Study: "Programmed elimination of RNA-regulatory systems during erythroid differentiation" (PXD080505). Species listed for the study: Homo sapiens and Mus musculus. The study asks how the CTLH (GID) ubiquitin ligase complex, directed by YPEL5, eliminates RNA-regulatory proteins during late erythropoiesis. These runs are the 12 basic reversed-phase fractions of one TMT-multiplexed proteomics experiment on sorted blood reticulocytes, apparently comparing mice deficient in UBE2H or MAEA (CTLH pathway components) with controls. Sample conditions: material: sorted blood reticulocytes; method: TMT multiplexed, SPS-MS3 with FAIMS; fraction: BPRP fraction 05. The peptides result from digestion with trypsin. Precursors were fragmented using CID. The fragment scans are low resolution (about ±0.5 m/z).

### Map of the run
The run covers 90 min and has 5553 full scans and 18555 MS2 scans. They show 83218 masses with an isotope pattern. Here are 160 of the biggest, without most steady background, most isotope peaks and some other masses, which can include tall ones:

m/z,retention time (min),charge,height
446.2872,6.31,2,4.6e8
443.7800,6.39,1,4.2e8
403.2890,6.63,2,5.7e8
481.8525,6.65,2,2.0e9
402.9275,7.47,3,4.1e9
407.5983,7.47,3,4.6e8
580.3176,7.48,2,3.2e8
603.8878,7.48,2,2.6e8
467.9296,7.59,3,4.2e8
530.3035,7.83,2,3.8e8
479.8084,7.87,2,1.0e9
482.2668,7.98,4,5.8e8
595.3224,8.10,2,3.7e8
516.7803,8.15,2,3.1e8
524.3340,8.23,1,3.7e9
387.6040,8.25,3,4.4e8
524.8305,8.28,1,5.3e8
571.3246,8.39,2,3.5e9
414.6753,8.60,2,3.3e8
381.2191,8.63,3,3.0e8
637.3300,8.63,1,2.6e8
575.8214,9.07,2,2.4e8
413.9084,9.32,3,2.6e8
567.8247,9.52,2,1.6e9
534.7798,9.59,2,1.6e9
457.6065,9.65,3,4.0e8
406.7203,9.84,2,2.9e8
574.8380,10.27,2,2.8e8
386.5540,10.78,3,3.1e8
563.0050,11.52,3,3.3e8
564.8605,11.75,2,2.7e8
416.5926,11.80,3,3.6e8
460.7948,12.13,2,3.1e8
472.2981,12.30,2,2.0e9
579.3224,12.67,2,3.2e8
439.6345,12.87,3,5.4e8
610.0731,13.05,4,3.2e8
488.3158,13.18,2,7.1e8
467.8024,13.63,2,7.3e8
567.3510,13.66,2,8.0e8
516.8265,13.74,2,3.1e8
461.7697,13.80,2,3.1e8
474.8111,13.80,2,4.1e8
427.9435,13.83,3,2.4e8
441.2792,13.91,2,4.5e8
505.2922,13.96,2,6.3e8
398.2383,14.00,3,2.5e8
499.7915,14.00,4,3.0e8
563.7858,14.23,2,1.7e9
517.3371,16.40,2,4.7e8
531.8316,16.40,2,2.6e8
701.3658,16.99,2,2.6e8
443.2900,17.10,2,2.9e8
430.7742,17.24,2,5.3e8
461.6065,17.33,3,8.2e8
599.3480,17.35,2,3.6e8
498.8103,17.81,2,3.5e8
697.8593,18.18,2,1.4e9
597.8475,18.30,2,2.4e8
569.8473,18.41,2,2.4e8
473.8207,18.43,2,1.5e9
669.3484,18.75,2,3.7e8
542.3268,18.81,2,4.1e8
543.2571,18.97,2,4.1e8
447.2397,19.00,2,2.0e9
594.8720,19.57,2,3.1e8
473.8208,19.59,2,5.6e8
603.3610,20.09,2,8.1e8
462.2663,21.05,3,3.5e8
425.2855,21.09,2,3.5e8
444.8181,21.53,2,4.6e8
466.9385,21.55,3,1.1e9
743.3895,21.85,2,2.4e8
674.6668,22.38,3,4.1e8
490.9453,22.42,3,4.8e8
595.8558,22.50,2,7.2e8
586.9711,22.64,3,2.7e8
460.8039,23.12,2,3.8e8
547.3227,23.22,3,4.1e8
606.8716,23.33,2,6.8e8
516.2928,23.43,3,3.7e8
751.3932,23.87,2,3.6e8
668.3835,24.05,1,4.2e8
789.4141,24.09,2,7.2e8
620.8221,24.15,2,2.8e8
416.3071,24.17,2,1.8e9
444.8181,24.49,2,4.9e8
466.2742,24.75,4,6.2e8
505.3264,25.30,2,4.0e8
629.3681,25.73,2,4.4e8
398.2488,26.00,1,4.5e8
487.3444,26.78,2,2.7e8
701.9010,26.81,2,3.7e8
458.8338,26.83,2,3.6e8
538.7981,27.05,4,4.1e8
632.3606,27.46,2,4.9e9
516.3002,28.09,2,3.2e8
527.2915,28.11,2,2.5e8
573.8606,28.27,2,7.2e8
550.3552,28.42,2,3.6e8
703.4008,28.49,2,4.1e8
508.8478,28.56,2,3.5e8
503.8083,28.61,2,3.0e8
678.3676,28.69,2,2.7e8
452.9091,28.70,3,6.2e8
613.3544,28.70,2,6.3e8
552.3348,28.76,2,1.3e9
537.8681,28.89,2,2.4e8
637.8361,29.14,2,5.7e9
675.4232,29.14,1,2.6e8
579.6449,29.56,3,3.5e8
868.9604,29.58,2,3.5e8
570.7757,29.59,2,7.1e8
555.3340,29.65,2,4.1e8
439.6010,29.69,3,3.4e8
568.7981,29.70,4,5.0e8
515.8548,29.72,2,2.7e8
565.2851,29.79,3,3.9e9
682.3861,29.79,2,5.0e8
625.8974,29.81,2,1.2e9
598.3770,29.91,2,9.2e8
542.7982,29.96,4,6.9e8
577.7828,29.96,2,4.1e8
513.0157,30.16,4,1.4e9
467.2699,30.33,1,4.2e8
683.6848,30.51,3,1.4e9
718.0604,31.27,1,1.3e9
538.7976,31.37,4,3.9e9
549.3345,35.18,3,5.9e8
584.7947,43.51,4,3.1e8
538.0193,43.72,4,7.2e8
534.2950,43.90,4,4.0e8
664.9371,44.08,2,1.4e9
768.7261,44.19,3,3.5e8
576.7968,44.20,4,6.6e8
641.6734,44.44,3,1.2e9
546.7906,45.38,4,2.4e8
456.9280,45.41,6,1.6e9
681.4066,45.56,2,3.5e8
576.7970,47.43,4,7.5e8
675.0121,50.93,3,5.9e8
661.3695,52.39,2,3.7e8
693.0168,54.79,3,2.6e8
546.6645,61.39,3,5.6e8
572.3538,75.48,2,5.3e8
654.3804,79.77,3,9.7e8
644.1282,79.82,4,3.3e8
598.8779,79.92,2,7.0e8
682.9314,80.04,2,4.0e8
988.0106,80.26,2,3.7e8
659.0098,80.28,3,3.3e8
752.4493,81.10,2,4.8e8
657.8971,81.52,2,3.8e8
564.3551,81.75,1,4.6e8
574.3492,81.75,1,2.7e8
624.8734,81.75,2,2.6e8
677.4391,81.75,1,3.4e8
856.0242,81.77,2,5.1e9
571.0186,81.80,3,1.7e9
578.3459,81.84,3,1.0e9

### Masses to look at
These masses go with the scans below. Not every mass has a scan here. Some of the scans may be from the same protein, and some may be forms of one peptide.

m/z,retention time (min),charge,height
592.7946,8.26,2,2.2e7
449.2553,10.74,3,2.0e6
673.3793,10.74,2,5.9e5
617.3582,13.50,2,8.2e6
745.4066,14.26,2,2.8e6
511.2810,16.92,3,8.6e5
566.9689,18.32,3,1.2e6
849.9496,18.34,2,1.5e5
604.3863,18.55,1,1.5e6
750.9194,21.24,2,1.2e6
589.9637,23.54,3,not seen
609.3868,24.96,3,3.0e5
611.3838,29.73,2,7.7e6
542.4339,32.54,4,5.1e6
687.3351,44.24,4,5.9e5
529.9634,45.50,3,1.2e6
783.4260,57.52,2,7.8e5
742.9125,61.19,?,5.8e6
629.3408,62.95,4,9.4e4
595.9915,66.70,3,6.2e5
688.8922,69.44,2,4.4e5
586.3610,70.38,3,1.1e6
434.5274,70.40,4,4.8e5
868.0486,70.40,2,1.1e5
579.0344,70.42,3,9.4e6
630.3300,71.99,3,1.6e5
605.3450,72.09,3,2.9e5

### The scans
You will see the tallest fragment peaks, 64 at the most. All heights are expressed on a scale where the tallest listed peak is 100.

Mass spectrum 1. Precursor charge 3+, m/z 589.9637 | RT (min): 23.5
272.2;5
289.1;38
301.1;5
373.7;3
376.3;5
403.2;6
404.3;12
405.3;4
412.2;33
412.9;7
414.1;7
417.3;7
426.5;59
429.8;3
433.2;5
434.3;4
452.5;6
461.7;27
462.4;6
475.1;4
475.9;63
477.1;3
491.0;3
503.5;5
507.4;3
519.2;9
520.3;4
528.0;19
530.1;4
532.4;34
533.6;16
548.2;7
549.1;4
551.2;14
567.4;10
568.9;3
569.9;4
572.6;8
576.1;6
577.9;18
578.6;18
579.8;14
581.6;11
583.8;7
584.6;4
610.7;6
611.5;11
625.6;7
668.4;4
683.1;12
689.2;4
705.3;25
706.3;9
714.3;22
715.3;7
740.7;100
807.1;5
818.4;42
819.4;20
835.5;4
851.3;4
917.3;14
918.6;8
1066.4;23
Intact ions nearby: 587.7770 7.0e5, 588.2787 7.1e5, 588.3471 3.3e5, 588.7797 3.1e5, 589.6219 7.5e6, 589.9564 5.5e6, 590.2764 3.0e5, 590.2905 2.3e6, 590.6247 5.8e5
Assignment: [+229.1629]-PSHYHVLWDDNR
Probability correct: 99%
Fragment ions:
272.2: y2-NH3
289.1: y2
404.3: y3
405.3: y3 isotope
426.5: b5^2
475.9: b6^2
519.2: y4
520.3: y4 isotope
528.0: y8^2
532.4: b7^2
551.2: b3
683.1: b9^2
705.3: y5
706.3: y5 isotope
714.3: b4
715.3: b4 isotope
740.7: b10^2
818.4: y6
819.4: y6 isotope
851.3: b5
917.3: y7

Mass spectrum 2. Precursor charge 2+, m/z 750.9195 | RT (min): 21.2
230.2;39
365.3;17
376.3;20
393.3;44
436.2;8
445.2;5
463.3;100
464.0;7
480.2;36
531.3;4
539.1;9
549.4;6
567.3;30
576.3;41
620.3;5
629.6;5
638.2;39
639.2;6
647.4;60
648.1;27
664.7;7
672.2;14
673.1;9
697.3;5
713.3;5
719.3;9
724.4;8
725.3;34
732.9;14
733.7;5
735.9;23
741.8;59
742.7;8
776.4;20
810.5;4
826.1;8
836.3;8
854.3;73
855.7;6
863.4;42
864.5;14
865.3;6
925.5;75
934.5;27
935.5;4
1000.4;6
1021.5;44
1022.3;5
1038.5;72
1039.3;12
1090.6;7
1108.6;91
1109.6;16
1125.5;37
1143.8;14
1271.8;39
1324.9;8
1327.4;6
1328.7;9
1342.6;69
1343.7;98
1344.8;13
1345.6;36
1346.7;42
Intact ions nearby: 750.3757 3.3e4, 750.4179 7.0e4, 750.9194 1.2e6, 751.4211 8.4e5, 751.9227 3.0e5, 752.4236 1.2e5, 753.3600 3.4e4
Assignment: [+229.1629]-YSSASEAISK[+229.1629]
Probability correct: 99%
Fragment ions:
365.3: a1
376.3: y1
393.3: b1
445.2: y2-H2O
463.3: y2
480.2: b2
539.1: a3
567.3: b3
576.3: y3
620.3: b4-H2O
638.2: b4
639.2: b4 isotope
647.4: y4
697.3: a5
725.3: b5
741.8: parent-H2O^2
776.4: y5
836.3: b6-H2O
854.3: b6
863.4: y6
864.5: y6 isotope
925.5: b7
934.5: y7
935.5: y7 isotope
1021.5: y8
1038.5: b8
1090.6: y9-H2O
1108.6: y9
1109.6: y9 isotope
1125.5: b9

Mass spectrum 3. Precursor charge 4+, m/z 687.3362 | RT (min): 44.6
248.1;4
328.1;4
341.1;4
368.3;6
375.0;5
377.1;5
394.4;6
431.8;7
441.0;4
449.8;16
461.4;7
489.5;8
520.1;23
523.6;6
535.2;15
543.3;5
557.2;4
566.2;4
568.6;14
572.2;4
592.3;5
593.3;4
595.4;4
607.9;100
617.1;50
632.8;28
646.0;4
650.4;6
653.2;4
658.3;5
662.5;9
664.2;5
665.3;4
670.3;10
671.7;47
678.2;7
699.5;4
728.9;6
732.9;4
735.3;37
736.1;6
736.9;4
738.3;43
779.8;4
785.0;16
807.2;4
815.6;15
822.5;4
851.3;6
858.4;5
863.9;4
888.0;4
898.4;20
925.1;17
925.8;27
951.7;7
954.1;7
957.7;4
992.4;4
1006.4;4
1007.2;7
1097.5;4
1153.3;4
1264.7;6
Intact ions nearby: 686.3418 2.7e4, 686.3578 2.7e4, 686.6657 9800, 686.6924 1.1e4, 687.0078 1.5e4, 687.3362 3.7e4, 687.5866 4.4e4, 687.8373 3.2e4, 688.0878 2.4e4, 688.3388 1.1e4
Assignment: [+229.1629]-FVAEQVSHHPPVSGFYAEC[+57.0215]AER
Probability correct: 99%
Fragment ions:
377.1: b1
449.8: y7^2
520.1: b12^3
535.2: y4
617.1: b15^3
632.8: b9^2
658.3: b4-H2O
664.2: y5
671.7: b16^3
735.3: y6
736.1: y6 isotope
738.3: b18^3
898.4: y7
925.1: b15^2
1264.7: b9

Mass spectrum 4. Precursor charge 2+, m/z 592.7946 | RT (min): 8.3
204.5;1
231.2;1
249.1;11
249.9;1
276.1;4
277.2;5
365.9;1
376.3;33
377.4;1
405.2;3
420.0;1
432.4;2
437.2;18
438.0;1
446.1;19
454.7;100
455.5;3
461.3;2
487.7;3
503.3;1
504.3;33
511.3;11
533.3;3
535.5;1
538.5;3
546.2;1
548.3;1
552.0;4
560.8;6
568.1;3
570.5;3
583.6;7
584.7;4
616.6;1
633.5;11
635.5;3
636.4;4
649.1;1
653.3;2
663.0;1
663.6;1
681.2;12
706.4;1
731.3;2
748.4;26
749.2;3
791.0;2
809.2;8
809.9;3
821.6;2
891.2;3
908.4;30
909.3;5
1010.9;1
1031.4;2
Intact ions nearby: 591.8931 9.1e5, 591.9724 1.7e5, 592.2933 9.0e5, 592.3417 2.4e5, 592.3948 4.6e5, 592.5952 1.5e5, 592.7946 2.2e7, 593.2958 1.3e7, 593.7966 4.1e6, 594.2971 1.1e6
Assignment: YLC[+57.0215]DEQK[+229.1629]
Probability correct: 99%
Fragment ions:
249.1: a2
277.2: b2
376.3: y1
377.4: y1 isotope
437.2: b3
454.7: y5^2
504.3: y2
511.3: y6^2
633.5: y3
653.3: a5
681.2: b5
731.3: y4-NH3
748.4: y4
749.2: y4 isotope
809.2: b6
908.4: y5
909.3: y5 isotope

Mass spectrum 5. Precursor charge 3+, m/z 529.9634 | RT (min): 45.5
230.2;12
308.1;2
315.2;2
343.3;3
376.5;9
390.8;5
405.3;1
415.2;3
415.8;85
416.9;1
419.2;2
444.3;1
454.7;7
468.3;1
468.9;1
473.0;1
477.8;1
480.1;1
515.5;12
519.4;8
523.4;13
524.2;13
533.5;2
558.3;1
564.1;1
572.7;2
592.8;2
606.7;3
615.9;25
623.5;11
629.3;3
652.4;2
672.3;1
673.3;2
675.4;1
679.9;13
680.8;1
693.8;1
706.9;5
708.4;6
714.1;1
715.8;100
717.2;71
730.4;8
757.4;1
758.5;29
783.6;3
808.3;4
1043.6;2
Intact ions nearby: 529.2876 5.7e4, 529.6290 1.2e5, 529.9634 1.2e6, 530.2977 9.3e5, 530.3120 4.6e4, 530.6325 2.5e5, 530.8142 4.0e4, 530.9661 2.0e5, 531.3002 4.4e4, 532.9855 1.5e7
Assignment: [+229.1629]-LTNAEGVEFK[+229.1629] plus a sodium ion in place of a proton (+21.982 Da), site not determined
Probability correct: 90%
Fragment ions:
343.3: b1
376.5: y1 or y4^2
390.8: b5^2
419.2: b6^2
523.4: y2
533.5: b8^2
606.7: b9^2
623.5: y9^2
629.3: b4
808.3: y5

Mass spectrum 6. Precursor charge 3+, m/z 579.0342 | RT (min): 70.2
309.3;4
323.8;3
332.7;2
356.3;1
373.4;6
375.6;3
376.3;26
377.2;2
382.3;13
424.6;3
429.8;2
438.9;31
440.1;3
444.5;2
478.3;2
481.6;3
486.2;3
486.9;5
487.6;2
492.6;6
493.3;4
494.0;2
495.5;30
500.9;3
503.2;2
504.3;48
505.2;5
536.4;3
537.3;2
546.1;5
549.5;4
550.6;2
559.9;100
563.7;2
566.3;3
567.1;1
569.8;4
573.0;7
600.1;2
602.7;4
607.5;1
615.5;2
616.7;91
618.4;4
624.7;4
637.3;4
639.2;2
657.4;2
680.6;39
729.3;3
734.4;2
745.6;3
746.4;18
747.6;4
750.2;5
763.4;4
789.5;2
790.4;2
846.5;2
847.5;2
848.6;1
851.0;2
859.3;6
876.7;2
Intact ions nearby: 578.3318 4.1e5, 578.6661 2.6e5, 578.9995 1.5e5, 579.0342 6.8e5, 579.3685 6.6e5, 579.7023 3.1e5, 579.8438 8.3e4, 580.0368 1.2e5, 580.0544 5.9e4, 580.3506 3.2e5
Assignment: [+229.1629]-LPHSVLLEIQK[+229.1629]
Probability correct: 99%
Fragment ions:
376.3: y1
377.2: y1 isotope
382.3: b5^2
438.9: b6^2
495.5: b7^2
504.3: y2
505.2: y2 isotope
536.4: y7^2
559.9: b8^2
616.7: b9^2
680.6: b10^2
746.4: y4
747.6: y4 isotope
763.4: b5

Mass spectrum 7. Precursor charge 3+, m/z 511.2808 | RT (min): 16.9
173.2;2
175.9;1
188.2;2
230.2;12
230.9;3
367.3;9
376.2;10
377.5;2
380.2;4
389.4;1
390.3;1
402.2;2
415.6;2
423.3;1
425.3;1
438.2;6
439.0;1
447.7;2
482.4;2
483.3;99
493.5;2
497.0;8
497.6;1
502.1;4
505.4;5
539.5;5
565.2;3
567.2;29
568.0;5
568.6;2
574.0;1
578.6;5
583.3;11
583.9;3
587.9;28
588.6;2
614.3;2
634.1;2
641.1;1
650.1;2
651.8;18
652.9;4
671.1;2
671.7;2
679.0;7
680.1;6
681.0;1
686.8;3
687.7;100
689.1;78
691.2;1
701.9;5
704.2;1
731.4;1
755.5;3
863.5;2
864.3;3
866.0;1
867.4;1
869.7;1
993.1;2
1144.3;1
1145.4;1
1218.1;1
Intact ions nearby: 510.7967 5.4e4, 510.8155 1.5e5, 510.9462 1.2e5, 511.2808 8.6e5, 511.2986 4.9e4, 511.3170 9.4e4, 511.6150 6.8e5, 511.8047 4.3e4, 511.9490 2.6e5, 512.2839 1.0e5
Assignment: no reliable match

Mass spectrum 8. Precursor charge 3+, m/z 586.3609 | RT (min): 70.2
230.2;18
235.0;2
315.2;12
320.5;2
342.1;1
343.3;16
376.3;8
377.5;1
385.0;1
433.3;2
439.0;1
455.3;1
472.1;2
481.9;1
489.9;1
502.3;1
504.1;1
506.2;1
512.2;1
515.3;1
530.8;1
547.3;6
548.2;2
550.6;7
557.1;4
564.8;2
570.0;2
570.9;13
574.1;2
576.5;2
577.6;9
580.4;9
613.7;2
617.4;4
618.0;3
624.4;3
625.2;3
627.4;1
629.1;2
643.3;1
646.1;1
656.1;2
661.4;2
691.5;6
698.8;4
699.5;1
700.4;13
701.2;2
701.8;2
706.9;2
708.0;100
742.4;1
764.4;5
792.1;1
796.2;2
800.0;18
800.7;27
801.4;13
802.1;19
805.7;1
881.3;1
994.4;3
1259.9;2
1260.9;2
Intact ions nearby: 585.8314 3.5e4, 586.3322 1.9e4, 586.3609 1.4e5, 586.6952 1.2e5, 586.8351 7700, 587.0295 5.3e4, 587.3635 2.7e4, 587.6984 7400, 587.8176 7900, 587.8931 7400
Relative to scan 6, the neutral mass is about 21.98 Da heavier. Recurring here: scan 6's y1. Moved by the same mass, divided by the ion's charge: that scan's b8^2 to 570.9, b10^2 to 691.5, y7^2 to 547.3.
Assignment: [+229.1629]-LPHSVLLEIQK[+229.1629], carrying a sodium ion in place of a proton (+21.982 Da) at an undetermined site
Probability correct: 90%
Fragment ions:
315.2: a1
343.3: b1
376.3: y1
377.5: y1 isotope
547.3: y7^2
570.9: b8^2
577.6: b3
580.4: parent-H2O^3
617.4: y3
691.5: b10^2
708.0: y10^2
994.4: y6

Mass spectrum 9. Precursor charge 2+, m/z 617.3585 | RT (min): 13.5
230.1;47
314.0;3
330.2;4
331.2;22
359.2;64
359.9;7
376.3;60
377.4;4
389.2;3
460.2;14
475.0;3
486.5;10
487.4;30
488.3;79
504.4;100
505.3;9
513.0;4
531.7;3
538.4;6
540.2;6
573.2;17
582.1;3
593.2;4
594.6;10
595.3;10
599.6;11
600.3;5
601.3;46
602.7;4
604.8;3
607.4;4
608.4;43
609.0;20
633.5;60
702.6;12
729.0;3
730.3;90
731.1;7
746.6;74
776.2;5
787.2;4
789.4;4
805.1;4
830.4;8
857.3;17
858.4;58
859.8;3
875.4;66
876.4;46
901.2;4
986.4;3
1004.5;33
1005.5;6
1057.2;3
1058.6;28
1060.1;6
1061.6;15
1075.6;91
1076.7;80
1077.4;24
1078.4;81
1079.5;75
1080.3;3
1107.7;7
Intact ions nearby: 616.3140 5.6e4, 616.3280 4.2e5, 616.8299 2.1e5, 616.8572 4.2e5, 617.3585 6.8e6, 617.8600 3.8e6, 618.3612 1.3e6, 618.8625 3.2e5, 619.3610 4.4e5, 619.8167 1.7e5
Assignment: [+229.1629]-EELAGEK[+229.1629]
Probability correct: 90%
Fragment ions:
331.2: a1
359.2: b1
376.3: y1
377.4: y1 isotope
460.2: a2
487.4: y2-H2O
488.3: b2
573.2: a3
601.3: b3
608.4: parent-H2O^2
633.5: y4
746.6: y5
830.4: a6
858.4: b6
875.4: y6
876.4: y6 isotope

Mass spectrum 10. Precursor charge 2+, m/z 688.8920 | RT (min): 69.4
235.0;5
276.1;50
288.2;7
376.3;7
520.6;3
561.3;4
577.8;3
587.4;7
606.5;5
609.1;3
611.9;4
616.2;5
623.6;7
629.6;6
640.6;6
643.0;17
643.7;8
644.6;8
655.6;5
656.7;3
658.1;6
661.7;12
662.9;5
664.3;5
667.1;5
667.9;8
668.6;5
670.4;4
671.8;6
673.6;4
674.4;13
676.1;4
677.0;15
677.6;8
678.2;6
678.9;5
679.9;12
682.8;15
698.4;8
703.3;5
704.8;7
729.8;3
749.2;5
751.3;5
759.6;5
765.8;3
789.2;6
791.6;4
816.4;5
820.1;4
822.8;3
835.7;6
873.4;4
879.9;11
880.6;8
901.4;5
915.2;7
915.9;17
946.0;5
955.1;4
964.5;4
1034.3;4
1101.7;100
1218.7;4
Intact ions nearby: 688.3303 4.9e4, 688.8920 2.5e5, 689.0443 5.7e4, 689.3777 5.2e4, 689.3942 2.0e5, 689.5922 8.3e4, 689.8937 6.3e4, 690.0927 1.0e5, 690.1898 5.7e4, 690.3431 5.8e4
Assignment: [+229.1629]-LLC[+57.0215]SLGIDTR
Probability correct: 95%
Fragment ions:
276.1: y2
561.3: y5
674.4: y6
679.9: parent-H2O^2
703.3: b4
816.4: b5
873.4: b6
1101.7: b8

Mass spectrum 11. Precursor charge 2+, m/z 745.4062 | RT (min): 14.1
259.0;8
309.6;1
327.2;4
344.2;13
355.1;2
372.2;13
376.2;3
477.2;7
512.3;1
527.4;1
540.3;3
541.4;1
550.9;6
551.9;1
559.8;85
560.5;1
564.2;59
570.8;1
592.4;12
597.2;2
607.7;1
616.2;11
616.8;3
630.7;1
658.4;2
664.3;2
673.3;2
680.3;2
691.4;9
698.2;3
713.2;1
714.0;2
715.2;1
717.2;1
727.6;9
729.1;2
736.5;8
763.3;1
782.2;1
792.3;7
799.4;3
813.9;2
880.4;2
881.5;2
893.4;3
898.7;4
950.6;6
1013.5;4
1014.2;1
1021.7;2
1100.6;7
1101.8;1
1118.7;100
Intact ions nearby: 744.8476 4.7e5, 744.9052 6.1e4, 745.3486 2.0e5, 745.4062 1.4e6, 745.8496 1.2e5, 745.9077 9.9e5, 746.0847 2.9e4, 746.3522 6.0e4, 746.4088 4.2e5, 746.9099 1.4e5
Assignment: SGNIPAGTTVDTK[+229.1629]
Probability correct: 99%
Fragment ions:
259.0: b3
344.2: a4
355.1: b4-NH3
372.2: b4
376.2: y1
477.2: y2
540.3: b6
541.4: b6 isotope
550.9: y9-H2O^2
559.8: y9^2
592.4: y3
597.2: b7
616.2: y10^2
691.4: y4
698.2: b8
736.5: parent-H2O^2
792.3: y5
799.4: b9
880.4: b10-H2O
893.4: y6
898.7: b10
950.6: y7
1013.5: b11
1021.7: y8
1100.6: y9-H2O
1118.7: y9

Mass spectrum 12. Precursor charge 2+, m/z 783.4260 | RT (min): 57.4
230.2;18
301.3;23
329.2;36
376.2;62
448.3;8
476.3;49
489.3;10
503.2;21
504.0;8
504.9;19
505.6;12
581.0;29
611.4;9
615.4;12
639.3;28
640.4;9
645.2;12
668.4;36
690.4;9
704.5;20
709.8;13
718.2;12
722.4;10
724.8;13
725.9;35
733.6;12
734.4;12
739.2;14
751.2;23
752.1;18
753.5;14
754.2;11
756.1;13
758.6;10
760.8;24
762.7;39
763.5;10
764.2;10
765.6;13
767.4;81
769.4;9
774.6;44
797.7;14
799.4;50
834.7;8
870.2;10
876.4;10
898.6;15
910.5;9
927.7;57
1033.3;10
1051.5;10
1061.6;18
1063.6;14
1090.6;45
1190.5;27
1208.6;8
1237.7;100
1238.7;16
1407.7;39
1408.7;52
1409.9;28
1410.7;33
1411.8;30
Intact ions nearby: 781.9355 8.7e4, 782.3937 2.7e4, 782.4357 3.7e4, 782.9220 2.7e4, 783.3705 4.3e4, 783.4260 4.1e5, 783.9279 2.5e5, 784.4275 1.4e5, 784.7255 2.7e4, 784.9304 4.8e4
Assignment: [+229.1629]-VFYQMYEK[+229.1629]
Probability correct: 99%
Fragment ions:
301.3: a1
329.2: b1
376.2: y1
448.3: a2
476.3: b2
611.4: a3
639.3: b3
640.4: b3 isotope
668.4: y3
767.4: b4
774.6: parent-H2O^2
799.4: y4
898.6: b5
1061.6: b6
1090.6: y6
1190.5: b7
1237.7: y7
1238.7: y7 isotope

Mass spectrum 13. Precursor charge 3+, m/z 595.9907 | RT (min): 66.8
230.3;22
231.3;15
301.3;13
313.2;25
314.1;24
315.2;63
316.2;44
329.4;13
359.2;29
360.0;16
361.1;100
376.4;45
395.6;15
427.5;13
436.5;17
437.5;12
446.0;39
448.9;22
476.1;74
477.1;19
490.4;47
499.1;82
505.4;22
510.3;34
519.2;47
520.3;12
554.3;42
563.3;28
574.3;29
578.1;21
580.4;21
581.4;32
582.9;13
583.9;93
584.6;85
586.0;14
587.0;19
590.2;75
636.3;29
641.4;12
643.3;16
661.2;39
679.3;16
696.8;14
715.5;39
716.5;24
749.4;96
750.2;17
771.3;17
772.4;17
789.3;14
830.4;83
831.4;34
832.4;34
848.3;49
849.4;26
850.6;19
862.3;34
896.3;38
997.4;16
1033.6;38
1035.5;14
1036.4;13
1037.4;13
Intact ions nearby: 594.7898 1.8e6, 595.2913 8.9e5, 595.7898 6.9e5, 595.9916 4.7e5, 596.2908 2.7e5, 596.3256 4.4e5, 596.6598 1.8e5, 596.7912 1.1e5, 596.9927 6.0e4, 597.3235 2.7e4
Assignment: [+229.1629]-QFMIFTQSS[-18.0106]EK[+229.1629]
Probability correct: 55%
Competing matches: [+229.1629]-QFMIFTQSSE[-18.0106]K[+229.1629], probability 20%; [+229.1629]-QFMIFTQS[-18.0106]SEK[+229.1629], probability 10%
Fragment ions for the first candidate:
359.2: y1-NH3
376.4: y1
395.6: y5^2
446.0: y6^2
448.9: b5^2
490.4: b6-H2O^2
499.1: b6^2
505.4: y2 or b2
519.2: y7^2
554.3: b7-H2O^2
563.3: b7^2
574.3: y3
590.2: parent-H2O^3
636.3: b3
641.4: y9^2 or b9^2
643.3: y4-H2O
661.2: y4
696.8: b10-H2O^2
749.4: b4
750.2: b4 isotope
789.3: y5
896.3: b5
997.4: b6
1037.4: y7

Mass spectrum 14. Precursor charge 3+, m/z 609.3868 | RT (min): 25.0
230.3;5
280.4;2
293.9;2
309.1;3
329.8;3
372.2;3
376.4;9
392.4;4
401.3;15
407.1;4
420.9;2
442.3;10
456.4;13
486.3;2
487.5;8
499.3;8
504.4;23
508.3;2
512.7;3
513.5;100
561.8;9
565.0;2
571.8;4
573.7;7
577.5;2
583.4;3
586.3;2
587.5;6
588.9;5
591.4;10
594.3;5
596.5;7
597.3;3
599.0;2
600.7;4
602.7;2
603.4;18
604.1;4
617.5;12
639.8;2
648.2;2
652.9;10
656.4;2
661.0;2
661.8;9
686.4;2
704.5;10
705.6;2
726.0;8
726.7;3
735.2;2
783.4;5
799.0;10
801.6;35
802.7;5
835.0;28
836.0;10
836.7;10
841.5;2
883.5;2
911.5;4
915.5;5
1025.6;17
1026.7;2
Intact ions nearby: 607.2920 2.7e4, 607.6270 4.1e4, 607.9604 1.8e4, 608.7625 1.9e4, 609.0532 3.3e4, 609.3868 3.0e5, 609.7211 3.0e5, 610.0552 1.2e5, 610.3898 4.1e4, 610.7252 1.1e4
Assignment: [+229.1629]-K[+229.1629]VGPANPSLQK[+229.1629]
Probability correct: 99%
Fragment ions:
376.4: y1
401.3: y5^2
420.9: b4^2
456.4: b5^2
504.4: y2
513.5: b6^2
561.8: b7^2 or y9-H2O^2
587.5: b1
603.4: parent-H2O^3
617.5: y3
652.9: b9-H2O^2
661.8: b9^2
704.5: y4
705.6: y4 isotope
726.0: b10^2
801.6: y5
802.7: y5 isotope
915.5: y6
1025.6: b6
1026.7: b6 isotope

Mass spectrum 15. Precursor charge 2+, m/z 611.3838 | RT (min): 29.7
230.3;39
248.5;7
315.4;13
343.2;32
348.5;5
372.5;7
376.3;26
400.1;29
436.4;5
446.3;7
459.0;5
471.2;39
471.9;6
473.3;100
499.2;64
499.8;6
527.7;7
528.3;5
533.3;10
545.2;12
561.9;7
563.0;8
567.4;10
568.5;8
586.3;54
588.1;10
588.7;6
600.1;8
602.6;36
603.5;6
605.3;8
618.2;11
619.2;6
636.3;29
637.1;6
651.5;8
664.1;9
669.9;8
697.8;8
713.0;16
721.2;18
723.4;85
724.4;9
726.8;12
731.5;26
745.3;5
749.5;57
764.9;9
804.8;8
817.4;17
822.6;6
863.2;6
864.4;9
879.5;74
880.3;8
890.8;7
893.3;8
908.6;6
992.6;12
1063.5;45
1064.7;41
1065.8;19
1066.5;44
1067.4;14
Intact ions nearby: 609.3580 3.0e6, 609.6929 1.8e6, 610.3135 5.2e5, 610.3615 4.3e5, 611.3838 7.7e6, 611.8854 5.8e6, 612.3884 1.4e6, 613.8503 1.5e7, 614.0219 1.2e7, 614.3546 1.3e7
Assignment: [+229.1629]-LGVSYPK[+229.1629]
Probability correct: 99%
Fragment ions:
315.4: a1
343.2: b1
376.3: y1
400.1: b2
473.3: y2
586.3: b4
602.6: parent-H2O^2
636.3: y3
637.1: y3 isotope
723.4: y4
724.4: y4 isotope
749.5: b5
822.6: y5
879.5: y6
880.3: y6 isotope

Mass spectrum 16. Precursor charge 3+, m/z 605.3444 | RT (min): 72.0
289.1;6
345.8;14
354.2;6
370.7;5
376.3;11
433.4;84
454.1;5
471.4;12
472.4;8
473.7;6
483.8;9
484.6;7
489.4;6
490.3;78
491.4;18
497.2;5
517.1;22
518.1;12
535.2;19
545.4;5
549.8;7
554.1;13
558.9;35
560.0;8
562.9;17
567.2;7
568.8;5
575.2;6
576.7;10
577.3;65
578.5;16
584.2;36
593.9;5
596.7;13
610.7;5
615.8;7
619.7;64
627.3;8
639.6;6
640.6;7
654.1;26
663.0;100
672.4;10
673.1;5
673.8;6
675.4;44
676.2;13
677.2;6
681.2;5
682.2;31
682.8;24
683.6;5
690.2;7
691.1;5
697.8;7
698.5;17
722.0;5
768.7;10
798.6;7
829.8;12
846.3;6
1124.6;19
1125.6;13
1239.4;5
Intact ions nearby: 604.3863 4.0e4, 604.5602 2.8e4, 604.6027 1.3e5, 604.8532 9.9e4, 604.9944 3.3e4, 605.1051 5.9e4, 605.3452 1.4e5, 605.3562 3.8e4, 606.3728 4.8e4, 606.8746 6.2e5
Assignment: SLGNVINPDTIISGGK[+229.1629]
Probability correct: 99%
Fragment ions:
345.8: y5^2
354.2: b4-H2O
376.3: y1
433.4: y2
471.4: b5
490.3: y3
491.4: y3 isotope
497.2: b10-H2O^2
549.8: y9-H2O^2
558.9: y9^2
562.9: b11^2
567.2: b6-NH3
577.3: y4
578.5: y4 isotope
584.2: b6
615.8: y10^2
619.7: b12^2
654.1: b13-H2O^2
663.0: b13^2
672.4: y11^2 or y5-H2O
698.5: b7
722.0: y12^2
1124.6: b11
1125.6: b11 isotope

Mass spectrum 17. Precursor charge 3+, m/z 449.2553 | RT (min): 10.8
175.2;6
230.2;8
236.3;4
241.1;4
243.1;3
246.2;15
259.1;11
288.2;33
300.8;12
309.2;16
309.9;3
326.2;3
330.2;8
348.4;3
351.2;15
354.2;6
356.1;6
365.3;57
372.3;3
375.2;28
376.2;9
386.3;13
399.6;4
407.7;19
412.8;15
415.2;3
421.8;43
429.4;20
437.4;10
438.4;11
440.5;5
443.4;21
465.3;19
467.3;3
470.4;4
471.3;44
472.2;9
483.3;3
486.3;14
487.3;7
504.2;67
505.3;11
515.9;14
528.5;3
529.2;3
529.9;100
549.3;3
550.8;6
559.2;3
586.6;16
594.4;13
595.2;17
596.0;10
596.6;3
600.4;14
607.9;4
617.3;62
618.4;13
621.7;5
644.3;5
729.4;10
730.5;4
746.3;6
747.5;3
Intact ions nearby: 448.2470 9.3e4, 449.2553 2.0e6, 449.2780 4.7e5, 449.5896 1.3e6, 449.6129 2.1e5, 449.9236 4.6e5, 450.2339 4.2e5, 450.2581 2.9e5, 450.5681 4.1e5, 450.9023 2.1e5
Assignment: LK[+229.1629]EELEEAR
Probability correct: 99%
Fragment ions:
175.2: y1
246.2: y2
309.2: y5^2
365.3: b4^2
375.2: y3
376.2: y3 isotope
412.8: b5-H2O^2
421.8: b5^2
429.4: y7-H2O^2
438.4: y7^2
471.3: b2
472.2: b2 isotope
486.3: b6^2 or y4-H2O
504.2: y4
505.3: y4 isotope
550.8: b7^2
586.6: b8^2
600.4: b3
617.3: y5 or y8^2
729.4: b4
730.5: b4 isotope
746.3: y6
747.5: y6 isotope

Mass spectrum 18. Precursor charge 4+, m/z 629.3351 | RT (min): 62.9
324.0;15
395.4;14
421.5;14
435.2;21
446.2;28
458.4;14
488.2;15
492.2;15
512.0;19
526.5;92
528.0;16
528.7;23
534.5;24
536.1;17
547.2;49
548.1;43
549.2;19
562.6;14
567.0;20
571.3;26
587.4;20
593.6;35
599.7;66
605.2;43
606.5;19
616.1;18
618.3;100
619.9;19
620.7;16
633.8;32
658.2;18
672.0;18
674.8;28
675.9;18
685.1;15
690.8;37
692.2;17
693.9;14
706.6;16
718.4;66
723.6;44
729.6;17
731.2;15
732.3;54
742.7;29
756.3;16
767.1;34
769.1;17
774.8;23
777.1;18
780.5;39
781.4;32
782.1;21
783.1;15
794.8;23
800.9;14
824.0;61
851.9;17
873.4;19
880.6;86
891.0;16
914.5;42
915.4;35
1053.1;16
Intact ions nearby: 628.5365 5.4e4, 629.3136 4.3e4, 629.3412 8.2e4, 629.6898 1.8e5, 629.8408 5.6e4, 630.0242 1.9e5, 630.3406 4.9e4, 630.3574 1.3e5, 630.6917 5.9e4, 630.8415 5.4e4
Assignment: [+229.1629]-VEFLPVHWHSALGGHATGVDR
Probability correct: 99%
Fragment ions:
435.2: y9^2
446.2: y4
492.2: y10^2
526.5: b7^2
547.2: y5
571.3: y12^2
587.4: b3-H2O or b14^3
599.7: y17^3
618.3: y6
718.4: b4
732.3: y14^2
767.1: b11^2
800.9: y15^2
851.9: b13^2
880.6: b14^2
914.5: b6

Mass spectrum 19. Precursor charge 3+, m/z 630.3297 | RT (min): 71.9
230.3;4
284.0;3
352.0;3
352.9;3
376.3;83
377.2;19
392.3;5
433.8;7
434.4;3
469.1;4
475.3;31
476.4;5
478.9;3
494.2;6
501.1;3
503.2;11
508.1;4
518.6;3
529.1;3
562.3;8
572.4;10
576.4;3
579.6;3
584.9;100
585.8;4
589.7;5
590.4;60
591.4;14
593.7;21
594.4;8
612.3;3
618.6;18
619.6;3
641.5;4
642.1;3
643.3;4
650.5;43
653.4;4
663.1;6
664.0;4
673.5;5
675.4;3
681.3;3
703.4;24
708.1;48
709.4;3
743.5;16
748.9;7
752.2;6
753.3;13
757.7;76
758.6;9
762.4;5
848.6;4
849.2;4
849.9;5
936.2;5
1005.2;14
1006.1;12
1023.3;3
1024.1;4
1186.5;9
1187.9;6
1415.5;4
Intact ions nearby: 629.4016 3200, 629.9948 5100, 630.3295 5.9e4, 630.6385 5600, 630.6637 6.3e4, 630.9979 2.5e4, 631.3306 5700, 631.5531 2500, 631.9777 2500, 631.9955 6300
Assignment: [+229.1629]-MFDEPSSYLDVK[+229.1629]
Probability correct: 99%
Fragment ions:
376.3: y1
377.2: y1 isotope
433.8: y5^2
475.3: y2
476.4: y2 isotope
503.2: b7-H2O^2
508.1: b2
572.4: y3-H2O
584.9: b8-H2O^2
590.4: y3
591.4: y3 isotope
593.7: b8^2
650.5: b9^2
703.4: y4
708.1: b10^2
752.2: b4
757.7: b11^2
848.6: y5-H2O
849.2: b5
1186.5: b8

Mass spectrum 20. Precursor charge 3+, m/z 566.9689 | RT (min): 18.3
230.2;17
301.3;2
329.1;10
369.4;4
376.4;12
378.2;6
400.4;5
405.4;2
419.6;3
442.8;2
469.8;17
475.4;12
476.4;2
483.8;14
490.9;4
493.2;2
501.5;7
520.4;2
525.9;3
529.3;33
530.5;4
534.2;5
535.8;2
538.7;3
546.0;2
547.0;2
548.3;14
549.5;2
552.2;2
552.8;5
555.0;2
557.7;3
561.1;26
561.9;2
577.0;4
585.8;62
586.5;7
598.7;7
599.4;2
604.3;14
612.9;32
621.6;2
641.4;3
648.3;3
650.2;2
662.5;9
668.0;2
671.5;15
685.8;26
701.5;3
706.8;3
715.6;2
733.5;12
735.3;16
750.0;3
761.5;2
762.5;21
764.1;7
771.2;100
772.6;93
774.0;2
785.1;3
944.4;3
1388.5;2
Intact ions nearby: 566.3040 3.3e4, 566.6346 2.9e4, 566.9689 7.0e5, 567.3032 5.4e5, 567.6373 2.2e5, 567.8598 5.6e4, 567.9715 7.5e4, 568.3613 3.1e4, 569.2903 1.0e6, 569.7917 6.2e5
Assignment: [+229.1629]-VAETANEEEVK[+229.1629] with a sodium ion in place of a proton (+21.982 Da) (unlocalised)
Probability correct: 90%
Fragment ions:
301.3: a1
329.1: b1
376.4: y1
400.4: b2
442.8: y5^2
475.4: y2
476.4: y2 isotope
483.8: b7^2
529.3: b3
548.3: b8^2
561.1: parent-H2O^3
585.8: y8^2
604.3: y3
612.9: b9^2
641.4: y9-H2O^2
650.2: y9^2
662.5: b10^2
685.8: y10^2
701.5: b5
733.5: y4

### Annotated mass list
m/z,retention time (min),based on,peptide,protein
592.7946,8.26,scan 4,YLC[+57.0215]DEQK[+229.1629],Eif4g1
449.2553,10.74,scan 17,LK[+229.1629]EELEEAR,Eif4g1
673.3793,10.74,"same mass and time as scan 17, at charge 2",LK[+229.1629]EELEEAR,Eif4g1
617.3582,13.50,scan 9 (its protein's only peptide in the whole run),[+229.1629]-EELAGEK[+229.1629],Trip11 (rests on one peptide)
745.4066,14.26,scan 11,SGNIPAGTTVDTK[+229.1629],Ago2
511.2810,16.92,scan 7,unlabelled,-
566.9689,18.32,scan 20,"[+229.1629]-VAETANEEEVK[+229.1629], carrying a sodium ion in place of a proton (+21.982 Da) at an undetermined site",Abce1
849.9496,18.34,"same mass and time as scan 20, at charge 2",[+229.1629]-VAETANEEEVK[+229.1629] + a sodium ion in place of a proton (+21.982 Da) (site open),Abce1
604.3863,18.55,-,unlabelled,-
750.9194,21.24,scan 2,[+229.1629]-YSSASEAISK[+229.1629],Ca1
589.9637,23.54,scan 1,[+229.1629]-PSHYHVLWDDNR,Ago2
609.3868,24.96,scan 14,[+229.1629]-K[+229.1629]VGPANPSLQK[+229.1629],Ca1
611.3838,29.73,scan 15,[+229.1629]-LGVSYPK[+229.1629],Uap1
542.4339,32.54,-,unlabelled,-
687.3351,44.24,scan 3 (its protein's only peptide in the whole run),[+229.1629]-FVAEQVSHHPPVSGFYAEC[+57.0215]AER,Osbpl11 (rests on one peptide)
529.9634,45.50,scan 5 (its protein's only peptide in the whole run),[+229.1629]-LTNAEGVEFK[+229.1629] with a sodium ion in place of a proton (+21.982 Da); the site is not settled,Srp72 (rests on one peptide)
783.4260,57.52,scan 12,[+229.1629]-VFYQMYEK[+229.1629],Iars2
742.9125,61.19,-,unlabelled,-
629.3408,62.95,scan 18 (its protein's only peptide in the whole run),[+229.1629]-VEFLPVHWHSALGGHATGVDR,Sec23ip (rests on one peptide)
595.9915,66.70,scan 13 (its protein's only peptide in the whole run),[+229.1629]-QFMIFTQSS[-18.0106]EK[+229.1629] (site uncertain),Dcun1d1 (rests on one peptide)
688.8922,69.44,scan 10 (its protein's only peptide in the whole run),[+229.1629]-LLC[+57.0215]SLGIDTR,Aftph (rests on one peptide)
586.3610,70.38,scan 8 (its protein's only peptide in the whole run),[+229.1629]-LPHSVLLEIQK[+229.1629] + a sodium ion in place of a proton (+21.982 Da) (site open),Psat1 (rests on one peptide)
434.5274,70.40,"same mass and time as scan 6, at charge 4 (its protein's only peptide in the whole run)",[+229.1629]-LPHSVLLEIQK[+229.1629],Psat1 (rests on one peptide)
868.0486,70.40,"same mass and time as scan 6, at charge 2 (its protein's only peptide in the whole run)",[+229.1629]-LPHSVLLEIQK[+229.1629],Psat1 (rests on one peptide)
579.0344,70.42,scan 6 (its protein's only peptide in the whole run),[+229.1629]-LPHSVLLEIQK[+229.1629],Psat1 (rests on one peptide)
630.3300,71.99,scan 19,[+229.1629]-MFDEPSSYLDVK[+229.1629],Abce1
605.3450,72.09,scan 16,SLGNVINPDTIISGGK[+229.1629],Iars2

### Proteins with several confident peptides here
- Scans 1 and 11: 2 peptides of Protein argonaute-2 (Ago2, Q8CJG0). These scans cover residues 728-740 and 763-774 of its 860 residues.
- Scans 2 and 14: 2 peptides of Carbonic anhydrase 1 (Ca1, P13634). These scans cover residues 129-138 and 150-160 of its 261 residues.
- Scans 4 and 17: 2 peptides of Eukaryotic translation initiation factor 4 gamma 1 (Eif4g1, Q6NZJ6). These scans cover residues 884-892 and 1514-1520 of its 1600 residues.
- Scans 12 and 16: 2 peptides of Isoleucine--tRNA ligase, mitochondrial (Iars2, Q8BIJ6). These scans cover residues 226-233 and 668-683 of its 1012 residues.
- Scans 19 and 20: 2 peptides of ATP-binding cassette sub-family E member 1 (Abce1, P61222). These scans cover residues 239-250 and 333-343 of its 599 residues.